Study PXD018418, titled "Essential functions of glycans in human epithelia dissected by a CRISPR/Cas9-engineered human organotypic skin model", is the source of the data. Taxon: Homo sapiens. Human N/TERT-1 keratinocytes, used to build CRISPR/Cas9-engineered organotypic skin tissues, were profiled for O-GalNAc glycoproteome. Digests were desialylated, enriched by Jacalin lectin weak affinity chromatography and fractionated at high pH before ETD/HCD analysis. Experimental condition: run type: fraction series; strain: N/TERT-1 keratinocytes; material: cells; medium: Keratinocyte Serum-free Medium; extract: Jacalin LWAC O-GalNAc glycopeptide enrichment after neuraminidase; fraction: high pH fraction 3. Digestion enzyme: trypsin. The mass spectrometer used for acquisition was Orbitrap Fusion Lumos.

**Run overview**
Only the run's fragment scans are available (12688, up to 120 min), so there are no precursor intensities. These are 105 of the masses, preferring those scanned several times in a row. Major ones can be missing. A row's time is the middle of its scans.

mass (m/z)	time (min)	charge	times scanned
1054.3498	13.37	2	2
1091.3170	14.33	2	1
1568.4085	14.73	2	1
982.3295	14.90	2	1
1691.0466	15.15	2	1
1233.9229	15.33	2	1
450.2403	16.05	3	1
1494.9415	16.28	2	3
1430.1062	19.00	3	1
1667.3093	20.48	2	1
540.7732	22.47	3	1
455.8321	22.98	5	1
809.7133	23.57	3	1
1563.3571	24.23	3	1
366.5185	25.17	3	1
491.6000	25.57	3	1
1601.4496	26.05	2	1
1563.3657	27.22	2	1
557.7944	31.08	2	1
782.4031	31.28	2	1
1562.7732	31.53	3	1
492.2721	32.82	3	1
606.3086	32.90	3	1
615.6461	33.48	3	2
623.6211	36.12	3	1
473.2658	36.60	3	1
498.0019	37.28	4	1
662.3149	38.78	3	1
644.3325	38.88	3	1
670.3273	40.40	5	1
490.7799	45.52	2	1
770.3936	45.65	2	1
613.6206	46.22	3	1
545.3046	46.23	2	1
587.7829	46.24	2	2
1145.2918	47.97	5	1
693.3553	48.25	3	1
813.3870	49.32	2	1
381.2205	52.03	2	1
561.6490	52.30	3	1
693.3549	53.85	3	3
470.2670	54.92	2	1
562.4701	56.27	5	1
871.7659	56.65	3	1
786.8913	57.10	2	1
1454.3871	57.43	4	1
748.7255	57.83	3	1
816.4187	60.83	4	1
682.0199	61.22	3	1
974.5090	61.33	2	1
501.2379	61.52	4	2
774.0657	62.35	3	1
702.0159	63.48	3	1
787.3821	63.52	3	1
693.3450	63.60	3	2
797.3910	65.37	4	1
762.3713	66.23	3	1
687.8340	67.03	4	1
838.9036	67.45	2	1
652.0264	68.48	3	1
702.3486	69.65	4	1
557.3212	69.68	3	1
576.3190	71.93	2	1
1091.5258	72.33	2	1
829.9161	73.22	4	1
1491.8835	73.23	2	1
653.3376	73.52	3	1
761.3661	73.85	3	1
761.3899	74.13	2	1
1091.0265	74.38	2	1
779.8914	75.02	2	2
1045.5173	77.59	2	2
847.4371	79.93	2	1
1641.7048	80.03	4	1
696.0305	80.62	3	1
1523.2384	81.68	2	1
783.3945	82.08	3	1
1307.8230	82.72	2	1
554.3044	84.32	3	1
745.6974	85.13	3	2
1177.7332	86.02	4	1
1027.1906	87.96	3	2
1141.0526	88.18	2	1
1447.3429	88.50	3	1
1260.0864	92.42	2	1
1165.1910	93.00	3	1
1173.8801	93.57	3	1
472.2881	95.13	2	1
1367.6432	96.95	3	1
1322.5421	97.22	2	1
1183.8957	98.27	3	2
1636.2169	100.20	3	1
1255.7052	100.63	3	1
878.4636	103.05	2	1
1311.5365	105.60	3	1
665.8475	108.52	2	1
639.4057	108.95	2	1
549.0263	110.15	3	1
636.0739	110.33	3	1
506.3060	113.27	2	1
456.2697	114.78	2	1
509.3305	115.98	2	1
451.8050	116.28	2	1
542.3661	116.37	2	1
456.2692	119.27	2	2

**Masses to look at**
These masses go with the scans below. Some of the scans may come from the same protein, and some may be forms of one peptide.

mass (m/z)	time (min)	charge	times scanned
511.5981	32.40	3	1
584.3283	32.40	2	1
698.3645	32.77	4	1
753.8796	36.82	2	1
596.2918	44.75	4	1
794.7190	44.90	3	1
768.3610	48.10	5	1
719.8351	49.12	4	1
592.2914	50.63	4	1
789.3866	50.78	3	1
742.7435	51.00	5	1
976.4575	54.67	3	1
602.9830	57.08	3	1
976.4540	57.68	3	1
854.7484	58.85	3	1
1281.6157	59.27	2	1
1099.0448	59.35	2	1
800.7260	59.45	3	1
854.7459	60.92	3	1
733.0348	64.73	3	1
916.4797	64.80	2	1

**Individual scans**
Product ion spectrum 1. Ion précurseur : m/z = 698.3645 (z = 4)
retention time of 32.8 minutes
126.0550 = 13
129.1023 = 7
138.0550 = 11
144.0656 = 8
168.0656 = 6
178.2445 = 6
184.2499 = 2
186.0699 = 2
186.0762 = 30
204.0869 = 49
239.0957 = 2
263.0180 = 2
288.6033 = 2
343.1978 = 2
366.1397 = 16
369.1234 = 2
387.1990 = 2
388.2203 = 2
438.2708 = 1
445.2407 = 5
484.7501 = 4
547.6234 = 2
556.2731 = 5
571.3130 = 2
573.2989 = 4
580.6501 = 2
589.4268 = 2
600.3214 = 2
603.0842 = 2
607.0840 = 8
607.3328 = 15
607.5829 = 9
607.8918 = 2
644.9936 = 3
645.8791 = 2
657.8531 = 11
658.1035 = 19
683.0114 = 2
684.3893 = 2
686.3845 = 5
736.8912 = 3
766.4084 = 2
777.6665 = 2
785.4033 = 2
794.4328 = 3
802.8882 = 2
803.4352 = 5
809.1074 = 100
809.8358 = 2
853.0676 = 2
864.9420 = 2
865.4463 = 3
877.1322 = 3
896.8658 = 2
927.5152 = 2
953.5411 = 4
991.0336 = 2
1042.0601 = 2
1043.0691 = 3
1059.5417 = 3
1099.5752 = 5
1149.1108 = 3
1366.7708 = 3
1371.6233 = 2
Ion assignments: 388.2203 -> y4, 445.2407 -> y5, 573.2989 -> y6, 686.3845 -> y7, 953.5411 -> y10, 571.3130 -> y12^2+, 1366.7708 -> y14, 1042.0601 -> y23^2+, 1099.5752 -> y24^2+, 1149.1108 -> y25^2+, 766.4084 -> y25^3+, 343.1978 -> b3, 1059.5417 -> b12, 736.8912 -> b16^2+, 547.6234 -> b18^3+, 580.6501 -> b19^3+, 991.0336 -> b21^2+, 129.1023 -> y1-H2O, 556.2731 -> y6-NH3, 138.0550 -> HexNAc fragment, 144.0656 -> HexNAc fragment, 168.0656 -> HexNAc-2H2O, 186.0762 -> HexNAc-H2O, 204.0869 -> HexNAc, 366.1397 -> HexHexNAc, 607.0840 -> Y0^4+, 657.8531 -> Y1^4+, 809.1074 -> Y0^3+, 607.3328 -> Y0^4+ iso1, 607.5829 -> Y0^4+ iso2, 658.1035 -> Y1^4+ iso1
Sequence: KVDGGGTSAASKPKSTPAVIQGPSGK + O-linked sugar of composition HexNAc1Hex1 (+365.132 Da) (site open)
Reliability: probable
Protein: Protein GPR108 (GPR108, Q9NPR9)

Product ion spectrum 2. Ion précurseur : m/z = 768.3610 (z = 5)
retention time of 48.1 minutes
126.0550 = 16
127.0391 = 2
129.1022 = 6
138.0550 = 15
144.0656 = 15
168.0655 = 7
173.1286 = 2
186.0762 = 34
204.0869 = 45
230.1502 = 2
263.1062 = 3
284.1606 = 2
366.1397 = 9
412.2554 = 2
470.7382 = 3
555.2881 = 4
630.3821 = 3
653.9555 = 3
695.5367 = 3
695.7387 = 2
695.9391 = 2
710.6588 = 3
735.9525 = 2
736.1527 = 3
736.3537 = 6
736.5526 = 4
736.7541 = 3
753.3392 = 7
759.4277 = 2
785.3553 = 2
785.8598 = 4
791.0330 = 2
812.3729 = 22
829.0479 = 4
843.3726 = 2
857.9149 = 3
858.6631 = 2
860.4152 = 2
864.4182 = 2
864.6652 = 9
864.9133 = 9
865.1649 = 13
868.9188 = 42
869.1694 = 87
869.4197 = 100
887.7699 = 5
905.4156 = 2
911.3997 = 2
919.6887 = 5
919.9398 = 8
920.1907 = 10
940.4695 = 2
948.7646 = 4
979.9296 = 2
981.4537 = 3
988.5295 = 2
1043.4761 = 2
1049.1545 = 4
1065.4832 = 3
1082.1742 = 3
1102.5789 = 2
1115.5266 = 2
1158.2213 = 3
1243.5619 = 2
Ion assignments: 555.2881 -> y5, 812.3729 -> y7, 940.4695 -> y8, 470.7382 -> y8^2+, 785.3553 -> y13^2+, 911.3997 -> y15^2+, 979.9296 -> y16^2+, 753.3392 -> y19^3+, 791.0330 -> y20^3+, 829.0479 -> y21^3+, 905.4156 -> y23^3+, 981.4537 -> y25^3+, 1115.5266 -> y29^3+, 230.1502 -> b2, 630.3821 -> b6, 759.4277 -> b7, 988.5295 -> b9, 1102.5789 -> b10, 887.7699 -> b23^3+, 412.2554 -> b4-H2O, 138.0550 -> HexNAc fragment, 144.0656 -> HexNAc fragment, 168.0655 -> HexNAc-2H2O, 186.0762 -> HexNAc-H2O, 204.0869 -> HexNAc, 366.1397 -> HexHexNAc, 735.9525 -> Y1^5+, 868.9188 -> Y0^4+, 919.6887 -> Y1^4+, 1158.2213 -> Y0^3+, 736.1527 -> Y1^5+ iso1, 736.3537 -> Y1^5+ iso2, 736.5526 -> Y1^5+ iso3, 785.8598 -> y13^2+ iso1, 869.1694 -> Y0^4+ iso1, 869.4197 -> Y0^4+ iso2, 919.9398 -> Y1^4+ iso1, 920.1907 -> Y1^4+ iso2
Sequence: KTVTTVETQNLEGLHHDGQFC[Carbamidomethyl]HKPC[Carbamidomethyl]PPGER with O-linked sugar of composition HexNAc1Hex1 (+365.132 Da) (unlocalised)
Reliability: probable
Protein: Tumor necrosis factor receptor superfamily member 6 (FAS, P25445)

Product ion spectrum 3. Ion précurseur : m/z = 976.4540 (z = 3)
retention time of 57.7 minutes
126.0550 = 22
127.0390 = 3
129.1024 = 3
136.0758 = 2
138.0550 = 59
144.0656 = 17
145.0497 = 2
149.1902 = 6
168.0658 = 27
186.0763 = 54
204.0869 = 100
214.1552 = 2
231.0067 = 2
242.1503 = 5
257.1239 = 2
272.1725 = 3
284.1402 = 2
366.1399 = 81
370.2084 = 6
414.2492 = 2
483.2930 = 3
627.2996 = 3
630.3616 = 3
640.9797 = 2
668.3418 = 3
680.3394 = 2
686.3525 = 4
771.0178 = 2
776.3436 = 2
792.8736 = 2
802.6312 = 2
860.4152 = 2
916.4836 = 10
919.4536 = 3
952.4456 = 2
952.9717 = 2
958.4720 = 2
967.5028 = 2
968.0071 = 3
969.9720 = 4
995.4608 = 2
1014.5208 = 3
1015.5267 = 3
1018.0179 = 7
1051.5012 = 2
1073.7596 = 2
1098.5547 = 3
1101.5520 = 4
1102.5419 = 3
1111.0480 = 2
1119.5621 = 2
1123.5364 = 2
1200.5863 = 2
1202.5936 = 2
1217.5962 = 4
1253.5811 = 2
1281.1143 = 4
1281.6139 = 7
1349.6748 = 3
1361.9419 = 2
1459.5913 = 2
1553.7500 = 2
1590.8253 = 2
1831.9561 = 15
Ion assignments: 272.1725 -> y2, 414.2492 -> y4, 1014.5208 -> y10, 1101.5520 -> y11, 1202.5936 -> y12, 1349.6748 -> y13, 1590.8253 -> y15, 242.1503 -> b2, 370.2084 -> b3, 483.2930 -> b4, 630.3616 -> b5, 1200.5863 -> b11-H2O, 214.1552 -> a2, 138.0550 -> HexNAc fragment, 144.0656 -> HexNAc fragment, 168.0658 -> HexNAc-2H2O, 186.0763 -> HexNAc-H2O, 204.0869 -> HexNAc, 366.1399 -> HexHexNAc, 916.4836 -> Y0^2+, 1018.0179 -> Y1^2+, 1831.9561 -> Y0, 257.1239 -> internal-QQ, 1015.5267 -> y10 iso1
Sequence: IQQLFTSPESSVTAAPR with O-linked sugar of composition HexNAc3Hex3 (+1095.397 Da) (unlocalised)
Reliability: probable
Protein: Protein FAM3A (FAM3A, P98173)

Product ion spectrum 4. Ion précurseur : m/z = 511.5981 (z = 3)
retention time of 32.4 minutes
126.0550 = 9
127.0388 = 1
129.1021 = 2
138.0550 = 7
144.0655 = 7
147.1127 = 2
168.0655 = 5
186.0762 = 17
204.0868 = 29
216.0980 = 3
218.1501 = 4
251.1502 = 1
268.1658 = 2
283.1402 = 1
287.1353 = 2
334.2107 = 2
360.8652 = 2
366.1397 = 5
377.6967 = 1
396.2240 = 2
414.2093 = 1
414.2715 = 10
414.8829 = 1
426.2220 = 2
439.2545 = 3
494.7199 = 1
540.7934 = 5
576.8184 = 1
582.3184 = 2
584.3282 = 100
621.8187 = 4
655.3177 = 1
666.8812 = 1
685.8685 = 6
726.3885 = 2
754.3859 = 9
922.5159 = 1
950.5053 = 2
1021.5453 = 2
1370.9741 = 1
Ion assignments: 147.1127 -> y1, 218.1501 -> y2, 414.2715 -> y4, 334.2107 -> y7^2+, 414.2093 -> b4, 655.3177 -> b7, 754.3859 -> b8, 377.6967 -> b8^2+, 426.2220 -> b9^2+, 950.5053 -> b10, 1021.5453 -> b11, 129.1021 -> y1-H2O, 726.3885 -> a8, 922.5159 -> a10, 138.0550 -> HexNAc fragment, 144.0655 -> HexNAc fragment, 168.0655 -> HexNAc-2H2O, 186.0762 -> HexNAc-H2O, 204.0868 -> HexNAc, 366.1397 -> HexHexNAc, 584.3282 -> Y0^2+, 685.8685 -> Y1^2+, 268.1658 -> internal-PVA
Sequence: GRAES[Glycan:O-HexNAc1Hex1]PGVPVAK
Reliability: probable
Protein: Xylosyltransferase 2 (XYLT2, Q9H1B5)

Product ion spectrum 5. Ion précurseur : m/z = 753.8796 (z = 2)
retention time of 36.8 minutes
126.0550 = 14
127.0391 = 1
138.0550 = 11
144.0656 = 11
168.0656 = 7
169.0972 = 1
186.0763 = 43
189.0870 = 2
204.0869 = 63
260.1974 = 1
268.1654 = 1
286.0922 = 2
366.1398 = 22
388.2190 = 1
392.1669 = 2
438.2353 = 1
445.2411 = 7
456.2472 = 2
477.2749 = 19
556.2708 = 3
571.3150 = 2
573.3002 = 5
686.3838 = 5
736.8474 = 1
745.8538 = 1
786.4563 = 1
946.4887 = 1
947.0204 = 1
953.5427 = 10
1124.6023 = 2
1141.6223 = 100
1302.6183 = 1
Ion assignments: 388.2190 -> y4, 445.2411 -> y5, 573.3002 -> y6, 686.3838 -> y7, 953.5427 -> y10, 477.2749 -> y10^2+, 189.0870 -> b2, 456.2472 -> b5, 556.2708 -> y6-NH3, 438.2353 -> b5-H2O, 138.0550 -> HexNAc fragment, 144.0656 -> HexNAc fragment, 168.0656 -> HexNAc-2H2O, 186.0763 -> HexNAc-H2O, 204.0869 -> HexNAc, 366.1398 -> HexHexNAc, 571.3150 -> Y0^2+, 1141.6223 -> Y0, 169.0972 -> internal-PA, 268.1654 -> internal-PAV
Sequence: STPAVIQGPSGK, carrying O-linked sugar of composition HexNAc1Hex1 (+365.132 Da) at an undetermined site
Reliability: probable
Protein: Protein GPR108 (GPR108, Q9NPR9)

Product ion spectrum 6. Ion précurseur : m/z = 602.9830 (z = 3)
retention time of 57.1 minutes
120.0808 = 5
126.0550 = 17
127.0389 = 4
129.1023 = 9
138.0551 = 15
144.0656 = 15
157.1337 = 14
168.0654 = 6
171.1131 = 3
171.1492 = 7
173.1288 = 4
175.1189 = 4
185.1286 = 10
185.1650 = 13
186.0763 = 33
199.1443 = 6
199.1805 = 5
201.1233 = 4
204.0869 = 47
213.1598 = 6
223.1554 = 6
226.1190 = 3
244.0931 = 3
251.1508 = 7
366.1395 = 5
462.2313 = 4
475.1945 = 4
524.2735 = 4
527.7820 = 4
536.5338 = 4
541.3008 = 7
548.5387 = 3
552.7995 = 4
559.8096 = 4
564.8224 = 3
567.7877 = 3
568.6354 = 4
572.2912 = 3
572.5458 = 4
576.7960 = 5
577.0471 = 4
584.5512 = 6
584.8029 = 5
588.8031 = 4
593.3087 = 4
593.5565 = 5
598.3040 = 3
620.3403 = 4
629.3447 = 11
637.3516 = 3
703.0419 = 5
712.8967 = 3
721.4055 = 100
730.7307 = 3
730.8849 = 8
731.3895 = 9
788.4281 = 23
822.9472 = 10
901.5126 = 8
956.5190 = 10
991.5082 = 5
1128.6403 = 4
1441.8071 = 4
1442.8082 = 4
Ion assignments: 175.1189 -> y1, 462.2313 -> y4, 788.4281 -> y7, 901.5126 -> y8, 1128.6403 -> y10, 564.8224 -> y10^2+, 629.3447 -> y11^2+, 185.1286 -> b2, 541.3008 -> b5, 620.3403 -> y11-H2O^2+, 524.2735 -> b5-NH3, 637.3516 -> b6-NH3, 157.1337 -> a2, 138.0551 -> HexNAc fragment, 144.0656 -> HexNAc fragment, 168.0654 -> HexNAc-2H2O, 186.0763 -> HexNAc-H2O, 204.0869 -> HexNAc, 366.1395 -> HexHexNAc, 721.4055 -> Y0^2+, 822.9472 -> Y1^2+, 1441.8071 -> Y0, 244.0931 -> internal-EN, 1442.8082 -> Y0 iso1
Sequence: ALENLLPTKATDR with O-linked sugar of composition HexNAc1Hex1 (+365.132 Da); the site is not settled
Reliability: probable
Protein: Endothelin-1 (EDN1, P05305)

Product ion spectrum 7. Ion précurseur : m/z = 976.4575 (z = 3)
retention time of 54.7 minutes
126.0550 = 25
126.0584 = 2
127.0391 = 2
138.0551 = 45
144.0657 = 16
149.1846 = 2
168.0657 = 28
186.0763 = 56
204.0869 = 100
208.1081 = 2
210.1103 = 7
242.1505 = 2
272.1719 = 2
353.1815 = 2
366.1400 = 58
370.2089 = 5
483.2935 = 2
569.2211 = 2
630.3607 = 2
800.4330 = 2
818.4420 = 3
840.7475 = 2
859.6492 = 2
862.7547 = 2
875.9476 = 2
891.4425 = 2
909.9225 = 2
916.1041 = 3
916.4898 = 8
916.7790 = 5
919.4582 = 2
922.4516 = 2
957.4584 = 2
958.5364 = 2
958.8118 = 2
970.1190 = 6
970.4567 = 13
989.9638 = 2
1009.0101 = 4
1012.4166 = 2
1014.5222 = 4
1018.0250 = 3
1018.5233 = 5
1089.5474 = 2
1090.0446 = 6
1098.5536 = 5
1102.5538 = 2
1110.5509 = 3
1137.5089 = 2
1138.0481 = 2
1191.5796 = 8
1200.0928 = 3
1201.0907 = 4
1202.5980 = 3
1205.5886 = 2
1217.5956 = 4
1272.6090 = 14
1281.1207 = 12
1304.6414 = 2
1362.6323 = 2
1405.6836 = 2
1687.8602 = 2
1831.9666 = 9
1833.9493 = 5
Ion assignments: nothing assigned
Sequence: no reliable match

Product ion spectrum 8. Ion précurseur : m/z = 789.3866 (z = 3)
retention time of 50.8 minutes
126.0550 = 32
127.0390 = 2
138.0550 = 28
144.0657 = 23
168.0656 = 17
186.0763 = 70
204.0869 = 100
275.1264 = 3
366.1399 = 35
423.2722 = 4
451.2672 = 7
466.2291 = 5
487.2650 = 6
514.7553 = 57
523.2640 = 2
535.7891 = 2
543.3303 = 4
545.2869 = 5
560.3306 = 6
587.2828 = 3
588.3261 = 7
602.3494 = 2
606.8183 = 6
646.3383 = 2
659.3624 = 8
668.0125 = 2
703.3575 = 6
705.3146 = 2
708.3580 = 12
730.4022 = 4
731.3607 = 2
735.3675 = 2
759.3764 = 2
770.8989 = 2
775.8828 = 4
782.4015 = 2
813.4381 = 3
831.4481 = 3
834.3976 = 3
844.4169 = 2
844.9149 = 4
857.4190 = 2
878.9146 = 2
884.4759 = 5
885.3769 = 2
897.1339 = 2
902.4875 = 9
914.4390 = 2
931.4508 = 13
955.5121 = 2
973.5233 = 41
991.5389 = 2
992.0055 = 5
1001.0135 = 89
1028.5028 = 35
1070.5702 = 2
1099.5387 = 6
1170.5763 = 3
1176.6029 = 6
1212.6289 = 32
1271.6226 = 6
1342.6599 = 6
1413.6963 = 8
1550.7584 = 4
Ion assignments: 545.2869 -> y4, 646.3383 -> y5, 703.3575 -> y6, 834.3976 -> y7, 931.4508 -> y8, 466.2291 -> y8^2+, 1028.5028 -> y9, 514.7553 -> y9^2+, 1099.5387 -> y10, 1170.5763 -> y11, 1271.6226 -> y12, 1342.6599 -> y13, 1413.6963 -> y14, 1550.7584 -> y15, 775.8828 -> y15^2+, 844.4169 -> y16^2+, 451.2672 -> b4, 588.3261 -> b5, 659.3624 -> b6, 730.4022 -> b7, 831.4481 -> b8, 902.4875 -> b9, 973.5233 -> b10, 487.2650 -> b10^2+, 1070.5702 -> b11, 535.7891 -> b11^2+, 813.4381 -> b8-H2O, 884.4759 -> b9-H2O, 955.5121 -> b10-H2O, 423.2722 -> a4, 560.3306 -> a5, 138.0550 -> HexNAc fragment, 144.0657 -> HexNAc fragment, 168.0656 -> HexNAc-2H2O, 186.0763 -> HexNAc-H2O, 204.0869 -> HexNAc, 366.1399 -> HexHexNAc, 735.3675 -> Y1^3+, 1001.0135 -> Y0^2+, 275.1264 -> internal-HH, 844.9149 -> y16^2+ iso1
Sequence: LSLHHAATAAPPMGTPLC[Carbamidomethyl]R + O-linked sugar of composition HexNAc1Hex1 (+365.132 Da) (site open)
Reliability: probable
Protein: Xylosyltransferase 2 (XYLT2, Q9H1B5)

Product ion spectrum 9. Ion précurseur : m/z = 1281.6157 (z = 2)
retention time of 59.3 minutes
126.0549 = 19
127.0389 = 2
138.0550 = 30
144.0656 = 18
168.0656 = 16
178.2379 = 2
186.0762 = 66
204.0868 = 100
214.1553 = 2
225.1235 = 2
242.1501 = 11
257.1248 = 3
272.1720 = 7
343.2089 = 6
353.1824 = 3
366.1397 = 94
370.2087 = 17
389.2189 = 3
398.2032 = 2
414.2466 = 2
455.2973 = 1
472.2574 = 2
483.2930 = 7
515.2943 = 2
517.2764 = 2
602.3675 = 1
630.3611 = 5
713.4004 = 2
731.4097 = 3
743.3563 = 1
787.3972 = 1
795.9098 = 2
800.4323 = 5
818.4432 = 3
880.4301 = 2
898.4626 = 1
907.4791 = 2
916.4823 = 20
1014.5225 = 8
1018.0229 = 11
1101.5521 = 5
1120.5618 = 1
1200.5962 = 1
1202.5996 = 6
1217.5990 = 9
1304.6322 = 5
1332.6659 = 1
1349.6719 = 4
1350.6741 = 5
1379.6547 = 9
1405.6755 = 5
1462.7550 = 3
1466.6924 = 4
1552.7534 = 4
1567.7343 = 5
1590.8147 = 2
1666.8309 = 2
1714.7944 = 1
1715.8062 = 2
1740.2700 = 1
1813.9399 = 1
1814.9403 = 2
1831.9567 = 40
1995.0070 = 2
Ion assignments: 272.1720 -> y2, 343.2089 -> y3, 414.2466 -> y4, 515.2943 -> y5, 1014.5225 -> y10, 1101.5521 -> y11, 1202.5996 -> y12, 1349.6719 -> y13, 1462.7550 -> y14, 1590.8147 -> y15, 795.9098 -> y15^2+, 242.1501 -> b2, 370.2087 -> b3, 483.2930 -> b4, 630.3611 -> b5, 731.4097 -> b6, 818.4432 -> b7, 787.3972 -> y15-NH3^2+, 225.1235 -> b2-NH3, 353.1824 -> b3-NH3, 713.4004 -> b6-H2O, 800.4323 -> b7-H2O, 898.4626 -> b8-NH3, 1200.5962 -> b11-H2O, 214.1553 -> a2, 455.2973 -> a4, 602.3675 -> a5, 138.0550 -> HexNAc fragment, 144.0656 -> HexNAc fragment, 168.0656 -> HexNAc-2H2O, 186.0762 -> HexNAc-H2O, 204.0868 -> HexNAc, 366.1397 -> HexHexNAc, 916.4823 -> Y0^2+, 1018.0229 -> Y1^2+, 1831.9567 -> Y0, 257.1248 -> internal-QQ, 389.2189 -> internal-QLF, 517.2764 -> internal-QQLF, 1350.6741 -> y13 iso1
Sequence: IQQLFTSPESSVTAAPR + O-linked sugar of composition HexNAc2Hex2 (+730.264 Da) (site open)
Reliability: probable
Protein: Protein FAM3A (FAM3A, P98173)

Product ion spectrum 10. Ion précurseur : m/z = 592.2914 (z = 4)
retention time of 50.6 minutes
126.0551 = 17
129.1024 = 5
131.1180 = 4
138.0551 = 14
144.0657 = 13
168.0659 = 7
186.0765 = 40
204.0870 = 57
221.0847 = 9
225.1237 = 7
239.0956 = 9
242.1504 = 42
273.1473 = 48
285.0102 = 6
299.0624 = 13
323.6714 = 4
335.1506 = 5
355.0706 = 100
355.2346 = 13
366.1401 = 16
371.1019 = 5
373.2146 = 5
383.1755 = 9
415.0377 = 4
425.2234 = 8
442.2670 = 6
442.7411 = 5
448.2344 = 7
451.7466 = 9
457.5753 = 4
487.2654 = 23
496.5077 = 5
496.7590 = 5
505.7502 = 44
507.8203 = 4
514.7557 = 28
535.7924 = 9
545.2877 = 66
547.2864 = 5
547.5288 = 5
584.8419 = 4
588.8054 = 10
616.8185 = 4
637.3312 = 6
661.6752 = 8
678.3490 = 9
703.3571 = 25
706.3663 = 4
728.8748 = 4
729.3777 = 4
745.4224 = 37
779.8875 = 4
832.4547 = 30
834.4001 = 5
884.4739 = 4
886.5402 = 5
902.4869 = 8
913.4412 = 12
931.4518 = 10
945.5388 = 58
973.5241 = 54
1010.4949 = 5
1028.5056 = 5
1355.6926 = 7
Ion assignments: nothing assigned
Sequence: no confident match

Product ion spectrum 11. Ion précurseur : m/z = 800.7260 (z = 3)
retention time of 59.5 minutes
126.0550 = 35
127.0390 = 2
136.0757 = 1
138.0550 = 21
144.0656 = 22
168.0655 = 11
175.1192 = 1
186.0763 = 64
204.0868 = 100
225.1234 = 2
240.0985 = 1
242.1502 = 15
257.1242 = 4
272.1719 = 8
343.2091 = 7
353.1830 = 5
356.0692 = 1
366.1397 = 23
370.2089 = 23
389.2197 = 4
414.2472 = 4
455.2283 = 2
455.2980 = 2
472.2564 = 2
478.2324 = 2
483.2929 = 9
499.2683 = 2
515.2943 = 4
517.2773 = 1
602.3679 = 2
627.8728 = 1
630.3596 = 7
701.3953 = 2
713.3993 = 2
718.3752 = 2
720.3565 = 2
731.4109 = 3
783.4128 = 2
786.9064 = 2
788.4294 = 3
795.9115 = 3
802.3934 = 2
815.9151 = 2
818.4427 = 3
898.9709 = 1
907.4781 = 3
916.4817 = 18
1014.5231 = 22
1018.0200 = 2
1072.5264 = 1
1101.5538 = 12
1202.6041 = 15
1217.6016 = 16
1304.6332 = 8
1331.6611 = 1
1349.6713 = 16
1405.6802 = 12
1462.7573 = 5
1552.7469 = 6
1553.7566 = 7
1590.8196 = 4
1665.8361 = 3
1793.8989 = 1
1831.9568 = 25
Ion assignments: 175.1192 -> y1, 272.1719 -> y2, 343.2091 -> y3, 414.2472 -> y4, 515.2943 -> y5, 701.3953 -> y7, 788.4294 -> y8, 1014.5231 -> y10, 1101.5538 -> y11, 1202.6041 -> y12, 1349.6713 -> y13, 1462.7573 -> y14, 1590.8196 -> y15, 795.9115 -> y15^2+, 242.1502 -> b2, 370.2089 -> b3, 483.2929 -> b4, 630.3596 -> b5, 731.4109 -> b6, 818.4427 -> b7, 1331.6611 -> y13-H2O, 786.9064 -> y15-H2O^2+, 225.1234 -> b2-NH3, 353.1830 -> b3-NH3, 713.3993 -> b6-H2O, 455.2980 -> a4, 602.3679 -> a5, 138.0550 -> HexNAc fragment, 144.0656 -> HexNAc fragment, 168.0655 -> HexNAc-2H2O, 186.0763 -> HexNAc-H2O, 204.0868 -> HexNAc, 366.1397 -> HexHexNAc, 916.4817 -> Y0^2+, 1018.0200 -> Y1^2+, 1831.9568 -> Y0, 257.1242 -> internal-QQ, 389.2197 -> internal-QLF, 517.2773 -> internal-QQLF
Sequence: IQQLFTSPESSVTAAPR plus O-linked sugar of composition HexNAc2Hex1 (+568.212 Da), site not determined
Reliability: probable
Protein: Protein FAM3A (FAM3A, P98173)

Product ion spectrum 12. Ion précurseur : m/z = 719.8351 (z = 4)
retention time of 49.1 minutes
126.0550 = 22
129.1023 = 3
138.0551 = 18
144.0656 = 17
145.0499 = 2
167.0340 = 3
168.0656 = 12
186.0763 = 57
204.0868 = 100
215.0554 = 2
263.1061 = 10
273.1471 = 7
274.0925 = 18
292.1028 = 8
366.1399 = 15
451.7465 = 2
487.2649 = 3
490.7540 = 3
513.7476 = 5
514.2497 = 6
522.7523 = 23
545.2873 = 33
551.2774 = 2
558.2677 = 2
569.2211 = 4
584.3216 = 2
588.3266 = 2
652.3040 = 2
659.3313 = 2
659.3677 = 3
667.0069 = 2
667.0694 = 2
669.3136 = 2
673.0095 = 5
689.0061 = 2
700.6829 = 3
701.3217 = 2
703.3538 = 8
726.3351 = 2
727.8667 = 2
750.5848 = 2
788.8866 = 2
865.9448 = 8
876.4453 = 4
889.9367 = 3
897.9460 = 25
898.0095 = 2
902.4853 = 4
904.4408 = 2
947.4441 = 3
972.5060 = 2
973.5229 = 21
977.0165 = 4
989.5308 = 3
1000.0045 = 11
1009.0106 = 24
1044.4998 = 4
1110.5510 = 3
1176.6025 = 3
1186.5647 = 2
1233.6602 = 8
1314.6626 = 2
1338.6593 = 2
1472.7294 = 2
Ion assignments: 545.2873 -> y4, 273.1471 -> y4^2+, 703.3538 -> y6, 947.4441 -> y8, 1044.4998 -> y9, 522.7523 -> y9^2+, 558.2677 -> y10^2+, 1186.5647 -> y11, 588.3266 -> b5, 659.3677 -> b6, 902.4853 -> b9, 451.7465 -> b9^2+, 973.5229 -> b10, 487.2649 -> b10^2+, 584.3216 -> b12^2+, 1314.6626 -> b13, 1472.7294 -> b15, 490.7540 -> y9-CH4SO^2+, 513.7476 -> y9-H2O^2+, 727.8667 -> b15-H2O^2+, 138.0551 -> HexNAc fragment, 144.0656 -> HexNAc fragment, 168.0656 -> HexNAc-2H2O, 186.0763 -> HexNAc-H2O, 204.0868 -> HexNAc, 274.0925 -> NeuAc-H2O, 292.1028 -> NeuAc, 366.1399 -> HexHexNAc, 673.0095 -> Y0^3+, 1009.0106 -> Y0^2+, 1110.5510 -> Y1^2+, 514.2497 -> y9-H2O^2+ iso1
Sequence: LSLHHAATAAPPM[Oxidation]GTPLC[Carbamidomethyl]R with O-linked sugar of composition HexNAc2Hex1NeuAc1 (+859.307 Da); the site is not settled
Reliability: probable
Protein: Xylosyltransferase 2 (XYLT2, Q9H1B5)

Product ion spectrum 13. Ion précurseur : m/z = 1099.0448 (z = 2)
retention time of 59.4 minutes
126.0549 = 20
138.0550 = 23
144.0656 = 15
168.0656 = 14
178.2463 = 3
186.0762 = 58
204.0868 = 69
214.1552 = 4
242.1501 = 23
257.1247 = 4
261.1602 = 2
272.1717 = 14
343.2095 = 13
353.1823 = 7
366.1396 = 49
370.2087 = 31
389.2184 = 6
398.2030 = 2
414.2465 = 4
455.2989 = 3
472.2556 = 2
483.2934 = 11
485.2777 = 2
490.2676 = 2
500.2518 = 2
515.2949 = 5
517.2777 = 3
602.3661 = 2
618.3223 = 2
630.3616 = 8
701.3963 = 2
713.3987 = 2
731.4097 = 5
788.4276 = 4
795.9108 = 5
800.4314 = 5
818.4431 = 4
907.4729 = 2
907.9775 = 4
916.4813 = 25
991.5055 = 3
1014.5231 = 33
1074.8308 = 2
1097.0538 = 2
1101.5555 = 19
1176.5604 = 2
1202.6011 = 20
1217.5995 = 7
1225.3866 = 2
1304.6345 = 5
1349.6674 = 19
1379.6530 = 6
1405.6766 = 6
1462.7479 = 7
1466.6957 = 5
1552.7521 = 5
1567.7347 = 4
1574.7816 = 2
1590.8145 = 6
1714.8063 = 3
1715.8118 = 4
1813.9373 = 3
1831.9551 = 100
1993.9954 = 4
Ion assignments: 272.1717 -> y2, 343.2095 -> y3, 414.2465 -> y4, 515.2949 -> y5, 701.3963 -> y7, 788.4276 -> y8, 1014.5231 -> y10, 1101.5555 -> y11, 1202.6011 -> y12, 1349.6674 -> y13, 1462.7479 -> y14, 1590.8145 -> y15, 795.9108 -> y15^2+, 242.1501 -> b2, 370.2087 -> b3, 483.2934 -> b4, 630.3616 -> b5, 731.4097 -> b6, 818.4431 -> b7, 353.1823 -> b3-NH3, 713.3987 -> b6-H2O, 800.4314 -> b7-H2O, 214.1552 -> a2, 455.2989 -> a4, 602.3661 -> a5, 138.0550 -> HexNAc fragment, 144.0656 -> HexNAc fragment, 168.0656 -> HexNAc-2H2O, 186.0762 -> HexNAc-H2O, 204.0868 -> HexNAc, 366.1396 -> HexHexNAc, 916.4813 -> Y0^2+, 1831.9551 -> Y0, 257.1247 -> internal-QQ, 261.1602 -> internal-LF, 389.2184 -> internal-QLF, 490.2676 -> internal-QLFT, 517.2777 -> internal-QQLF
Sequence: IQQLFTSPESSVTAAPR, carrying O-linked sugar of composition HexNAc1Hex1 (+365.132 Da) at an undetermined site
Reliability: probable
Protein: Protein FAM3A (FAM3A, P98173)

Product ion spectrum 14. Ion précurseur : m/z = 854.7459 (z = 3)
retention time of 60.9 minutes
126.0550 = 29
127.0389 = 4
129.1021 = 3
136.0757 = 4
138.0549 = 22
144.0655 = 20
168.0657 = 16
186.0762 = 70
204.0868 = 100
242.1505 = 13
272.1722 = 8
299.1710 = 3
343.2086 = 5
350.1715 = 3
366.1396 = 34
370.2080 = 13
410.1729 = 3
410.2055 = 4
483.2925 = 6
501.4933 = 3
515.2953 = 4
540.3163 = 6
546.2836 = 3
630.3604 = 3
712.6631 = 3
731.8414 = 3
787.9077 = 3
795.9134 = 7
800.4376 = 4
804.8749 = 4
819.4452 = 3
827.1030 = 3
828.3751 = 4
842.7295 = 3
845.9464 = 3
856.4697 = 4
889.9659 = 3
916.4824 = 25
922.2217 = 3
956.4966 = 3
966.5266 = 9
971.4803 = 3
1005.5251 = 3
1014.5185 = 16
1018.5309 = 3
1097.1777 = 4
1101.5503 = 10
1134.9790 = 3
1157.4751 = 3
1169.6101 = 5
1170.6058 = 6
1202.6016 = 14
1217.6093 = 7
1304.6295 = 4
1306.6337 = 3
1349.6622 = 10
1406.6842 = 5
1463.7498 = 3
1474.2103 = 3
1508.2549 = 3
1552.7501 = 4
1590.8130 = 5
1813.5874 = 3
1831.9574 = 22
Ion assignments: 272.1722 -> y2, 343.2086 -> y3, 515.2953 -> y5, 1014.5185 -> y10, 1101.5503 -> y11, 1202.6016 -> y12, 1349.6622 -> y13, 1590.8130 -> y15, 795.9134 -> y15^2+, 242.1505 -> b2, 370.2080 -> b3, 483.2925 -> b4, 630.3604 -> b5, 299.1710 -> y6-NH3^2+, 800.4376 -> b7-H2O, 138.0549 -> HexNAc fragment, 144.0655 -> HexNAc fragment, 168.0657 -> HexNAc-2H2O, 186.0762 -> HexNAc-H2O, 204.0868 -> HexNAc, 366.1396 -> HexHexNAc, 916.4824 -> Y0^2+, 1831.9574 -> Y0
Sequence: IQQLFTSPESSVTAAPR with O-linked sugar of composition HexNAc2Hex2 (+730.264 Da); the site is not settled
Reliability: probable
Protein: Protein FAM3A (FAM3A, P98173)

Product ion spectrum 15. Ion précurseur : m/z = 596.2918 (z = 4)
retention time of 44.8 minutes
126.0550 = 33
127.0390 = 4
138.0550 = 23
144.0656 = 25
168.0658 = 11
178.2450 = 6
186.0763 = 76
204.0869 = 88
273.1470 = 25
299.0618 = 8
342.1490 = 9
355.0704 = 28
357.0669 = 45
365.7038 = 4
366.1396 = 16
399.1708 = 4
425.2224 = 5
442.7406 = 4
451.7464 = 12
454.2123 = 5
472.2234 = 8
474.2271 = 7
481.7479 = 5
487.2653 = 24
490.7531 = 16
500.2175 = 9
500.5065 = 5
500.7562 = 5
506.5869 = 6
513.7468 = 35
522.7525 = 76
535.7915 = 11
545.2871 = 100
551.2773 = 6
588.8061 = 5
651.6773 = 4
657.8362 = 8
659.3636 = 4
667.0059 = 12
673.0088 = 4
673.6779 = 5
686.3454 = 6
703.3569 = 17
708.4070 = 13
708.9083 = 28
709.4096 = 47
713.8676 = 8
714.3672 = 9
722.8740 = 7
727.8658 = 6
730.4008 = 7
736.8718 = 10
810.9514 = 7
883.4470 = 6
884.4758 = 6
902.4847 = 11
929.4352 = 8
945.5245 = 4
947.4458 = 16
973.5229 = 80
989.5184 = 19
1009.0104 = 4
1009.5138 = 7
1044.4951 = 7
Ion assignments: 545.2871 -> y4, 273.1470 -> y4^2+, 703.3569 -> y6, 947.4458 -> y8, 474.2271 -> y8^2+, 1044.4951 -> y9, 522.7525 -> y9^2+, 659.3636 -> b6, 730.4008 -> b7, 365.7038 -> b7^2+, 902.4847 -> b9, 451.7464 -> b9^2+, 973.5229 -> b10, 487.2653 -> b10^2+, 535.7915 -> b11^2+, 657.8362 -> b13^2+, 686.3454 -> b14^2+, 736.8718 -> b15^2+, 883.4470 -> y8-CH4SO, 929.4352 -> y8-H2O, 490.7531 -> y9-CH4SO^2+, 513.7468 -> y9-H2O^2+, 884.4758 -> b9-H2O, 442.7406 -> b9-H2O^2+, 727.8658 -> b15-H2O^2+, 945.5245 -> a10, 138.0550 -> HexNAc fragment, 144.0656 -> HexNAc fragment, 168.0658 -> HexNAc-2H2O, 186.0763 -> HexNAc-H2O, 204.0869 -> HexNAc, 366.1396 -> HexHexNAc, 673.0088 -> Y0^3+, 1009.0104 -> Y0^2+, 342.1490 -> internal-PPM[Oxidation], 399.1708 -> internal-PPM[Oxidation]G, 472.2234 -> internal-TPLC[Carbamidomethyl], 500.2175 -> internal-PPM[Oxidation]GT, 1009.5138 -> Y0^2+ iso1
Sequence: LSLHHAATAAPPM[Oxidation]GTPLC[Carbamidomethyl]R with O-linked sugar of composition HexNAc1Hex1 (+365.132 Da) (unlocalised)
Reliability: probable
Protein: Xylosyltransferase 2 (XYLT2, Q9H1B5)

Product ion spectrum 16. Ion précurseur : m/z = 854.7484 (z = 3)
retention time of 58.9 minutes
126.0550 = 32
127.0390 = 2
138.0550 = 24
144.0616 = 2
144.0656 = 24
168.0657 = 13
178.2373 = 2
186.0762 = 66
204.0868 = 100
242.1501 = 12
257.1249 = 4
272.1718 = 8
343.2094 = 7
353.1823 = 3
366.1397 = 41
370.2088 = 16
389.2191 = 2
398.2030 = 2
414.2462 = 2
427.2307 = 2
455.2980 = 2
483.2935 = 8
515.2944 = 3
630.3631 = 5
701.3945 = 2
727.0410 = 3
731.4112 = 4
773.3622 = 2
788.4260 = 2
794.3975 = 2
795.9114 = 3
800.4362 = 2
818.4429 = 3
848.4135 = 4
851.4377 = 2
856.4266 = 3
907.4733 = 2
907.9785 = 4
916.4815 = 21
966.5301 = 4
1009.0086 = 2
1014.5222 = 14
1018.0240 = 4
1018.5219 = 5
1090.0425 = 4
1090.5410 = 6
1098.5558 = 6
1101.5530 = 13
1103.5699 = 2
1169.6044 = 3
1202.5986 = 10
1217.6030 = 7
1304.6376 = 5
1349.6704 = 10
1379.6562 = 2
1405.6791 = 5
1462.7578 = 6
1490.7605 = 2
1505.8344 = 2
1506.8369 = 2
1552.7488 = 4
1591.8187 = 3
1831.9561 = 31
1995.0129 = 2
Ion assignments: 272.1718 -> y2, 343.2094 -> y3, 414.2462 -> y4, 515.2944 -> y5, 701.3945 -> y7, 788.4260 -> y8, 1014.5222 -> y10, 1101.5530 -> y11, 1202.5986 -> y12, 1349.6704 -> y13, 1462.7578 -> y14, 795.9114 -> y15^2+, 242.1501 -> b2, 370.2088 -> b3, 483.2935 -> b4, 630.3631 -> b5, 731.4112 -> b6, 818.4429 -> b7, 353.1823 -> b3-NH3, 800.4362 -> b7-H2O, 455.2980 -> a4, 138.0550 -> HexNAc fragment, 144.0656 -> HexNAc fragment, 168.0657 -> HexNAc-2H2O, 186.0762 -> HexNAc-H2O, 204.0868 -> HexNAc, 366.1397 -> HexHexNAc, 916.4815 -> Y0^2+, 1018.0240 -> Y1^2+, 1831.9561 -> Y0, 257.1249 -> internal-QQ, 389.2191 -> internal-QLF, 1018.5219 -> Y1^2+ iso1
Sequence: IQQLFTSPESSVTAAPR and O-linked sugar of composition HexNAc2Hex2 (+730.264 Da), position not fixed by the fragments
Reliability: probable
Protein: Protein FAM3A (FAM3A, P98173)

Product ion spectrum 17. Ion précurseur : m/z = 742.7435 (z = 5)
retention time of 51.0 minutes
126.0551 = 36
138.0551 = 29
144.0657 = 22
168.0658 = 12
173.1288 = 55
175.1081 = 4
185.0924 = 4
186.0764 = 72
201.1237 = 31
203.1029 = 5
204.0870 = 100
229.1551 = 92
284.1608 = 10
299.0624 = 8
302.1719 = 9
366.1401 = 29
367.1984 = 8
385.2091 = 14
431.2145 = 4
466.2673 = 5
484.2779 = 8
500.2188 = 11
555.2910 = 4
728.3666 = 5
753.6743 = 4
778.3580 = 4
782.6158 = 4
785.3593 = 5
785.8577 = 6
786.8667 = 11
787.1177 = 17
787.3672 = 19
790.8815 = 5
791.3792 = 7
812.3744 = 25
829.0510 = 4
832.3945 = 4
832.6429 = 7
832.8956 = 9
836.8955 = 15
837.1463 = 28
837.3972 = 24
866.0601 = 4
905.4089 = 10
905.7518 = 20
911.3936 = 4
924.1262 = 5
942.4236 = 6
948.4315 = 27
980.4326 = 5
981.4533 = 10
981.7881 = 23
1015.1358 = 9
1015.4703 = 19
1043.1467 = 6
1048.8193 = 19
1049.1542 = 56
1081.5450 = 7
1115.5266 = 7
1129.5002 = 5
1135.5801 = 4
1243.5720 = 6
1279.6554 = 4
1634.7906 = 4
Ion assignments: nothing assigned
Sequence: unknown

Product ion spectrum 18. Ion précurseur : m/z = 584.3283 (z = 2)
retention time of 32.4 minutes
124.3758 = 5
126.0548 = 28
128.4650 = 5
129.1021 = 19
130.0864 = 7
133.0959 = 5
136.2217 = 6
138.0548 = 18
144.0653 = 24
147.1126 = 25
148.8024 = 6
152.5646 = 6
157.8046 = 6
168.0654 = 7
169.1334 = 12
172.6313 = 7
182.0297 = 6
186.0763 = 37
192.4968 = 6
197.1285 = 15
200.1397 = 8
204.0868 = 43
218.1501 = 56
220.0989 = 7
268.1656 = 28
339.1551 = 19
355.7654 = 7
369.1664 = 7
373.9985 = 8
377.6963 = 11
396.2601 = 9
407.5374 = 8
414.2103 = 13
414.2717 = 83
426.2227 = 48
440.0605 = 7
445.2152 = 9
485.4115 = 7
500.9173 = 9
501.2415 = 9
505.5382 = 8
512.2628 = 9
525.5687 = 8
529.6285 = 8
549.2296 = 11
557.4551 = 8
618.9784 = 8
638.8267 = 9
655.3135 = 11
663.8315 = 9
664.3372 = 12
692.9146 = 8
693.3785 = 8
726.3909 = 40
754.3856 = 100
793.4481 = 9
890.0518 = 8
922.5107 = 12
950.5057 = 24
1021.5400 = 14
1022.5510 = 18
Ion assignments: 147.1126 -> y1, 218.1501 -> y2, 414.2717 -> y4, 414.2103 -> b4, 501.2415 -> b5, 655.3135 -> b7, 754.3856 -> b8, 377.6963 -> b8^2+, 426.2227 -> b9^2+, 950.5057 -> b10, 1021.5400 -> b11, 129.1021 -> y1-H2O, 130.0864 -> y1-NH3, 200.1397 -> y2-H2O, 396.2601 -> y4-H2O, 726.3909 -> a8, 922.5107 -> a10, 169.1334 -> internal-VP-CO, 197.1285 -> internal-VP, 268.1656 -> internal-PVA, 1022.5510 -> b11 iso1
Sequence: GRAESPGVPVAK
Reliability: secure
Protein: Xylosyltransferase 2 (XYLT2, Q9H1B5)

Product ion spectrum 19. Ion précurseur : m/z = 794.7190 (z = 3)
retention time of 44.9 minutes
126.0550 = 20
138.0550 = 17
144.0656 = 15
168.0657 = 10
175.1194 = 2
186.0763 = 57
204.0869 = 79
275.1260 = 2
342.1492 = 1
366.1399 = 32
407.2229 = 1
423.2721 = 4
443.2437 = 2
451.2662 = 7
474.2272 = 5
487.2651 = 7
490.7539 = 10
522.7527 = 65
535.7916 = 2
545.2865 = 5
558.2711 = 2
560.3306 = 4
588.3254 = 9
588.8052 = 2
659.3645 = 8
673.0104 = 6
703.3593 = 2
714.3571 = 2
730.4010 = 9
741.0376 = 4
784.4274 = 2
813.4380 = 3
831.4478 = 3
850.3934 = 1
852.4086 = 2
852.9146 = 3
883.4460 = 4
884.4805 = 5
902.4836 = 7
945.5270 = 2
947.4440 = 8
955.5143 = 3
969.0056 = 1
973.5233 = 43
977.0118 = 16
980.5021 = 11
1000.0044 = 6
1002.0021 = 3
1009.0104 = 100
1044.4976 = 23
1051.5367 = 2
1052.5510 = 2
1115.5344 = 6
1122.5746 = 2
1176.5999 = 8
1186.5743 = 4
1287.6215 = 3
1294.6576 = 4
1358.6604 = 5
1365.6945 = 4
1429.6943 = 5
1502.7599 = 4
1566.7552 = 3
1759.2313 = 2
Ion assignments: 175.1194 -> y1, 545.2865 -> y4, 703.3593 -> y6, 850.3934 -> y7, 947.4440 -> y8, 474.2272 -> y8^2+, 1044.4976 -> y9, 522.7527 -> y9^2+, 1115.5344 -> y10, 558.2711 -> y10^2+, 1186.5743 -> y11, 1287.6215 -> y12, 1358.6604 -> y13, 1429.6943 -> y14, 1566.7552 -> y15, 852.4086 -> y16^2+, 451.2662 -> b4, 588.3254 -> b5, 659.3645 -> b6, 730.4010 -> b7, 831.4478 -> b8, 902.4836 -> b9, 973.5233 -> b10, 487.2651 -> b10^2+, 535.7916 -> b11^2+, 883.4460 -> y8-CH4SO, 980.5021 -> y9-CH4SO, 490.7539 -> y9-CH4SO^2+, 1051.5367 -> y10-CH4SO, 1122.5746 -> y11-CH4SO, 1294.6576 -> y13-CH4SO, 1365.6945 -> y14-CH4SO, 1502.7599 -> y15-CH4SO, 813.4380 -> b8-H2O, 407.2229 -> b8-H2O^2+, 884.4805 -> b9-H2O, 955.5143 -> b10-H2O, 423.2721 -> a4, 560.3306 -> a5, 945.5270 -> a10, 138.0550 -> HexNAc fragment, 144.0656 -> HexNAc fragment, 168.0657 -> HexNAc-2H2O, 186.0763 -> HexNAc-H2O, 204.0869 -> HexNAc, 366.1399 -> HexHexNAc, 673.0104 -> Y0^3+, 1009.0104 -> Y0^2+, 275.1260 -> internal-HH, 342.1492 -> internal-PPM[Oxidation], 852.9146 -> y16^2+ iso1
Sequence: LSLHHAATAAPPM[Oxidation]GTPLC[Carbamidomethyl]R plus O-linked sugar of composition HexNAc1Hex1 (+365.132 Da), site not determined
Reliability: probable
Protein: Xylosyltransferase 2 (XYLT2, Q9H1B5)

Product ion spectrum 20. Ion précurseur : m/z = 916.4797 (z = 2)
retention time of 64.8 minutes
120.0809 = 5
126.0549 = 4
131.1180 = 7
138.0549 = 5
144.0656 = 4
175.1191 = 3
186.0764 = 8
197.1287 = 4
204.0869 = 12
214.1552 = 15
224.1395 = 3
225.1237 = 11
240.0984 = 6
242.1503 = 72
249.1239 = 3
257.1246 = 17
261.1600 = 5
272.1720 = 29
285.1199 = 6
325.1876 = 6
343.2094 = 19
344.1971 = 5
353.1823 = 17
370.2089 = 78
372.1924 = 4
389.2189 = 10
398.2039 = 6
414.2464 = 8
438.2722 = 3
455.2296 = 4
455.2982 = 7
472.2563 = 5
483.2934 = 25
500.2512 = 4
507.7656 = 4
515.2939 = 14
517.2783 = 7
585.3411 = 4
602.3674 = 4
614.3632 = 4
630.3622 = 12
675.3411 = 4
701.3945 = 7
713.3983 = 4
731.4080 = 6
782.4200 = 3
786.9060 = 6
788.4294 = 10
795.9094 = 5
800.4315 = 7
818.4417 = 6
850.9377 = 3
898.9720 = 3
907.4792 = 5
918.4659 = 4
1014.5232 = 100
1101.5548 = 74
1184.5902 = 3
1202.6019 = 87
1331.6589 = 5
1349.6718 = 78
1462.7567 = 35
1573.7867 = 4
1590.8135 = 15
Ion assignments: 175.1191 -> y1, 272.1720 -> y2, 343.2094 -> y3, 414.2464 -> y4, 515.2939 -> y5, 614.3632 -> y6, 701.3945 -> y7, 788.4294 -> y8, 1014.5232 -> y10, 507.7656 -> y10^2+, 1101.5548 -> y11, 1202.6019 -> y12, 1349.6718 -> y13, 675.3411 -> y13^2+, 1462.7567 -> y14, 1590.8135 -> y15, 795.9094 -> y15^2+, 242.1503 -> b2, 370.2089 -> b3, 483.2934 -> b4, 630.3622 -> b5, 731.4080 -> b6, 818.4417 -> b7, 1184.5902 -> y12-H2O, 1331.6589 -> y13-H2O, 1573.7867 -> y15-NH3, 786.9060 -> y15-H2O^2+, 850.9377 -> y16-H2O^2+, 224.1395 -> b2-H2O, 225.1237 -> b2-NH3, 353.1823 -> b3-NH3, 713.3983 -> b6-H2O, 800.4315 -> b7-H2O, 214.1552 -> a2, 455.2982 -> a4, 602.3674 -> a5, 907.4792 -> parent-H2O^2+, 249.1239 -> internal-FT, 257.1246 -> internal-QQ, 261.1600 -> internal-LF, 389.2189 -> internal-QLF, 517.2783 -> internal-QQLF, 120.0809 -> imm(F)
Sequence: IQQLFTSPESSVTAAPR
Reliability: secure
Protein: Protein FAM3A (FAM3A, P98173)

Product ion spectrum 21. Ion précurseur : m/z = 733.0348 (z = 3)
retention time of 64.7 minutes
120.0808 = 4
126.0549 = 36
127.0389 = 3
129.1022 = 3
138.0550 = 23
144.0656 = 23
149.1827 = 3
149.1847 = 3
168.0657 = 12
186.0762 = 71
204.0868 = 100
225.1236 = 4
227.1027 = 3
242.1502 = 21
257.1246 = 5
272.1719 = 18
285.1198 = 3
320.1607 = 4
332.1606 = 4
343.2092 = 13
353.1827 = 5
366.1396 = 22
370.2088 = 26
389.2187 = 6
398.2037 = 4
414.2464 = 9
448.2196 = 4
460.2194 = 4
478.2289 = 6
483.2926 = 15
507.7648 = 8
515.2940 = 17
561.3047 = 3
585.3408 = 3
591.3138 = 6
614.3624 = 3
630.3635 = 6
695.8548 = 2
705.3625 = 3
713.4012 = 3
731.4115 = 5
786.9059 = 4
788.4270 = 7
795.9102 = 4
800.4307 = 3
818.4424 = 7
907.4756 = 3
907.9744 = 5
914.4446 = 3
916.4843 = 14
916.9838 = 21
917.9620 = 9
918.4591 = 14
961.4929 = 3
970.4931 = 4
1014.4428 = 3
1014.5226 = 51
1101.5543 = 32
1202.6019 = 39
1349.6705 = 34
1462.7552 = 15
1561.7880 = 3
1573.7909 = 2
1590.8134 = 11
Ion assignments: 272.1719 -> y2, 343.2092 -> y3, 414.2464 -> y4, 515.2940 -> y5, 614.3624 -> y6, 788.4270 -> y8, 1014.5226 -> y10, 507.7648 -> y10^2+, 1101.5543 -> y11, 1202.6019 -> y12, 1349.6705 -> y13, 1462.7552 -> y14, 1590.8134 -> y15, 795.9102 -> y15^2+, 242.1502 -> b2, 370.2088 -> b3, 483.2926 -> b4, 630.3635 -> b5, 731.4115 -> b6, 818.4424 -> b7, 1573.7909 -> y15-NH3, 786.9059 -> y15-H2O^2+, 225.1236 -> b2-NH3, 353.1827 -> b3-NH3, 713.4012 -> b6-H2O, 800.4307 -> b7-H2O, 138.0550 -> HexNAc fragment, 144.0656 -> HexNAc fragment, 168.0657 -> HexNAc-2H2O, 186.0762 -> HexNAc-H2O, 204.0868 -> HexNAc, 366.1396 -> HexHexNAc, 916.4843 -> Y0^2+, 227.1027 -> internal-PE, 257.1246 -> internal-QQ, 389.2187 -> internal-QLF, 120.0808 -> imm(F), 916.9838 -> Y0^2+ iso1
Sequence: IQQLFTSPESSVTAAPR and O-linked sugar of composition HexNAc1Hex1 (+365.132 Da), position not fixed by the fragments
Reliability: probable
Protein: Protein FAM3A (FAM3A, P98173)

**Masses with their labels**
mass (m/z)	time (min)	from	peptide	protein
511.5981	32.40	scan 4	GRAES[Glycan:O-HexNAc1Hex1]PGVPVAK	XYLT2
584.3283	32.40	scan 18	GRAESPGVPVAK	XYLT2
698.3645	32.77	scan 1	KVDGGGTSAASKPKSTPAVIQGPSGK + O-linked sugar of composition HexNAc1Hex1 (+365.132 Da) (site open)	GPR108
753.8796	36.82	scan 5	STPAVIQGPSGK and O-linked sugar of composition HexNAc1Hex1 (+365.132 Da), position not fixed by the fragments	GPR108
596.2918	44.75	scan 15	LSLHHAATAAPPM[Oxidation]GTPLC[Carbamidomethyl]R with O-linked sugar of composition HexNAc1Hex1 (+365.132 Da) (unlocalised)	XYLT2
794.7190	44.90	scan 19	LSLHHAATAAPPM[Oxidation]GTPLC[Carbamidomethyl]R plus O-linked sugar of composition HexNAc1Hex1 (+365.132 Da), site not determined	XYLT2
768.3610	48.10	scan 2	KTVTTVETQNLEGLHHDGQFC[Carbamidomethyl]HKPC[Carbamidomethyl]PPGER with O-linked sugar of composition HexNAc1Hex1 (+365.132 Da); the site is not settled	FAS
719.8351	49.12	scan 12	LSLHHAATAAPPM[Oxidation]GTPLC[Carbamidomethyl]R and O-linked sugar of composition HexNAc2Hex1NeuAc1 (+859.307 Da), position not fixed by the fragments	XYLT2
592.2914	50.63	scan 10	unknown	-
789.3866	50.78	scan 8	LSLHHAATAAPPMGTPLC[Carbamidomethyl]R + O-linked sugar of composition HexNAc1Hex1 (+365.132 Da) (site open)	XYLT2
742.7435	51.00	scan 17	unknown	-
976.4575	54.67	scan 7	unknown	-
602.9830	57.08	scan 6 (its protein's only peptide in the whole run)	ALENLLPTKATDR and O-linked sugar of composition HexNAc1Hex1 (+365.132 Da), position not fixed by the fragments	EDN1 (rests on one peptide)
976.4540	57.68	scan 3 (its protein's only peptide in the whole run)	IQQLFTSPESSVTAAPR plus O-linked sugar of composition HexNAc3Hex3 (+1095.397 Da), site not determined	FAM3A (rests on one peptide)
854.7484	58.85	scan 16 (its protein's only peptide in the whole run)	IQQLFTSPESSVTAAPR plus O-linked sugar of composition HexNAc2Hex2 (+730.264 Da), site not determined	FAM3A (rests on one peptide)
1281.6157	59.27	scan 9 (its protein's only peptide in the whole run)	IQQLFTSPESSVTAAPR with O-linked sugar of composition HexNAc2Hex2 (+730.264 Da) (unlocalised)	FAM3A (rests on one peptide)
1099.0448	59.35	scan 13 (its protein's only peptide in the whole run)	IQQLFTSPESSVTAAPR with O-linked sugar of composition HexNAc1Hex1 (+365.132 Da); the site is not settled	FAM3A (rests on one peptide)
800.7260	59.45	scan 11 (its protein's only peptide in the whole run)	IQQLFTSPESSVTAAPR with O-linked sugar of composition HexNAc2Hex1 (+568.212 Da) (unlocalised)	FAM3A (rests on one peptide)
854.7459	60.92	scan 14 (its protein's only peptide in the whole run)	IQQLFTSPESSVTAAPR plus O-linked sugar of composition HexNAc2Hex2 (+730.264 Da), site not determined	FAM3A (rests on one peptide)
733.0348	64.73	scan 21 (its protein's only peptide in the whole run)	IQQLFTSPESSVTAAPR plus O-linked sugar of composition HexNAc1Hex1 (+365.132 Da), site not determined	FAM3A (rests on one peptide)
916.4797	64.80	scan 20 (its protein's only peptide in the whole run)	IQQLFTSPESSVTAAPR	FAM3A (rests on one peptide)

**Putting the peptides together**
- Scans 1 and 5: 2 peptides of Protein GPR108 (GPR108, Q9NPR9). These scans cover residues 163-188 of its 543 residues.
- Scans 4, 8, 12, 15, 18 and 19: 2 peptides of Xylosyltransferase 2 (XYLT2, Q9H1B5). These scans cover residues 83-94 and 564-582 of its 865 residues.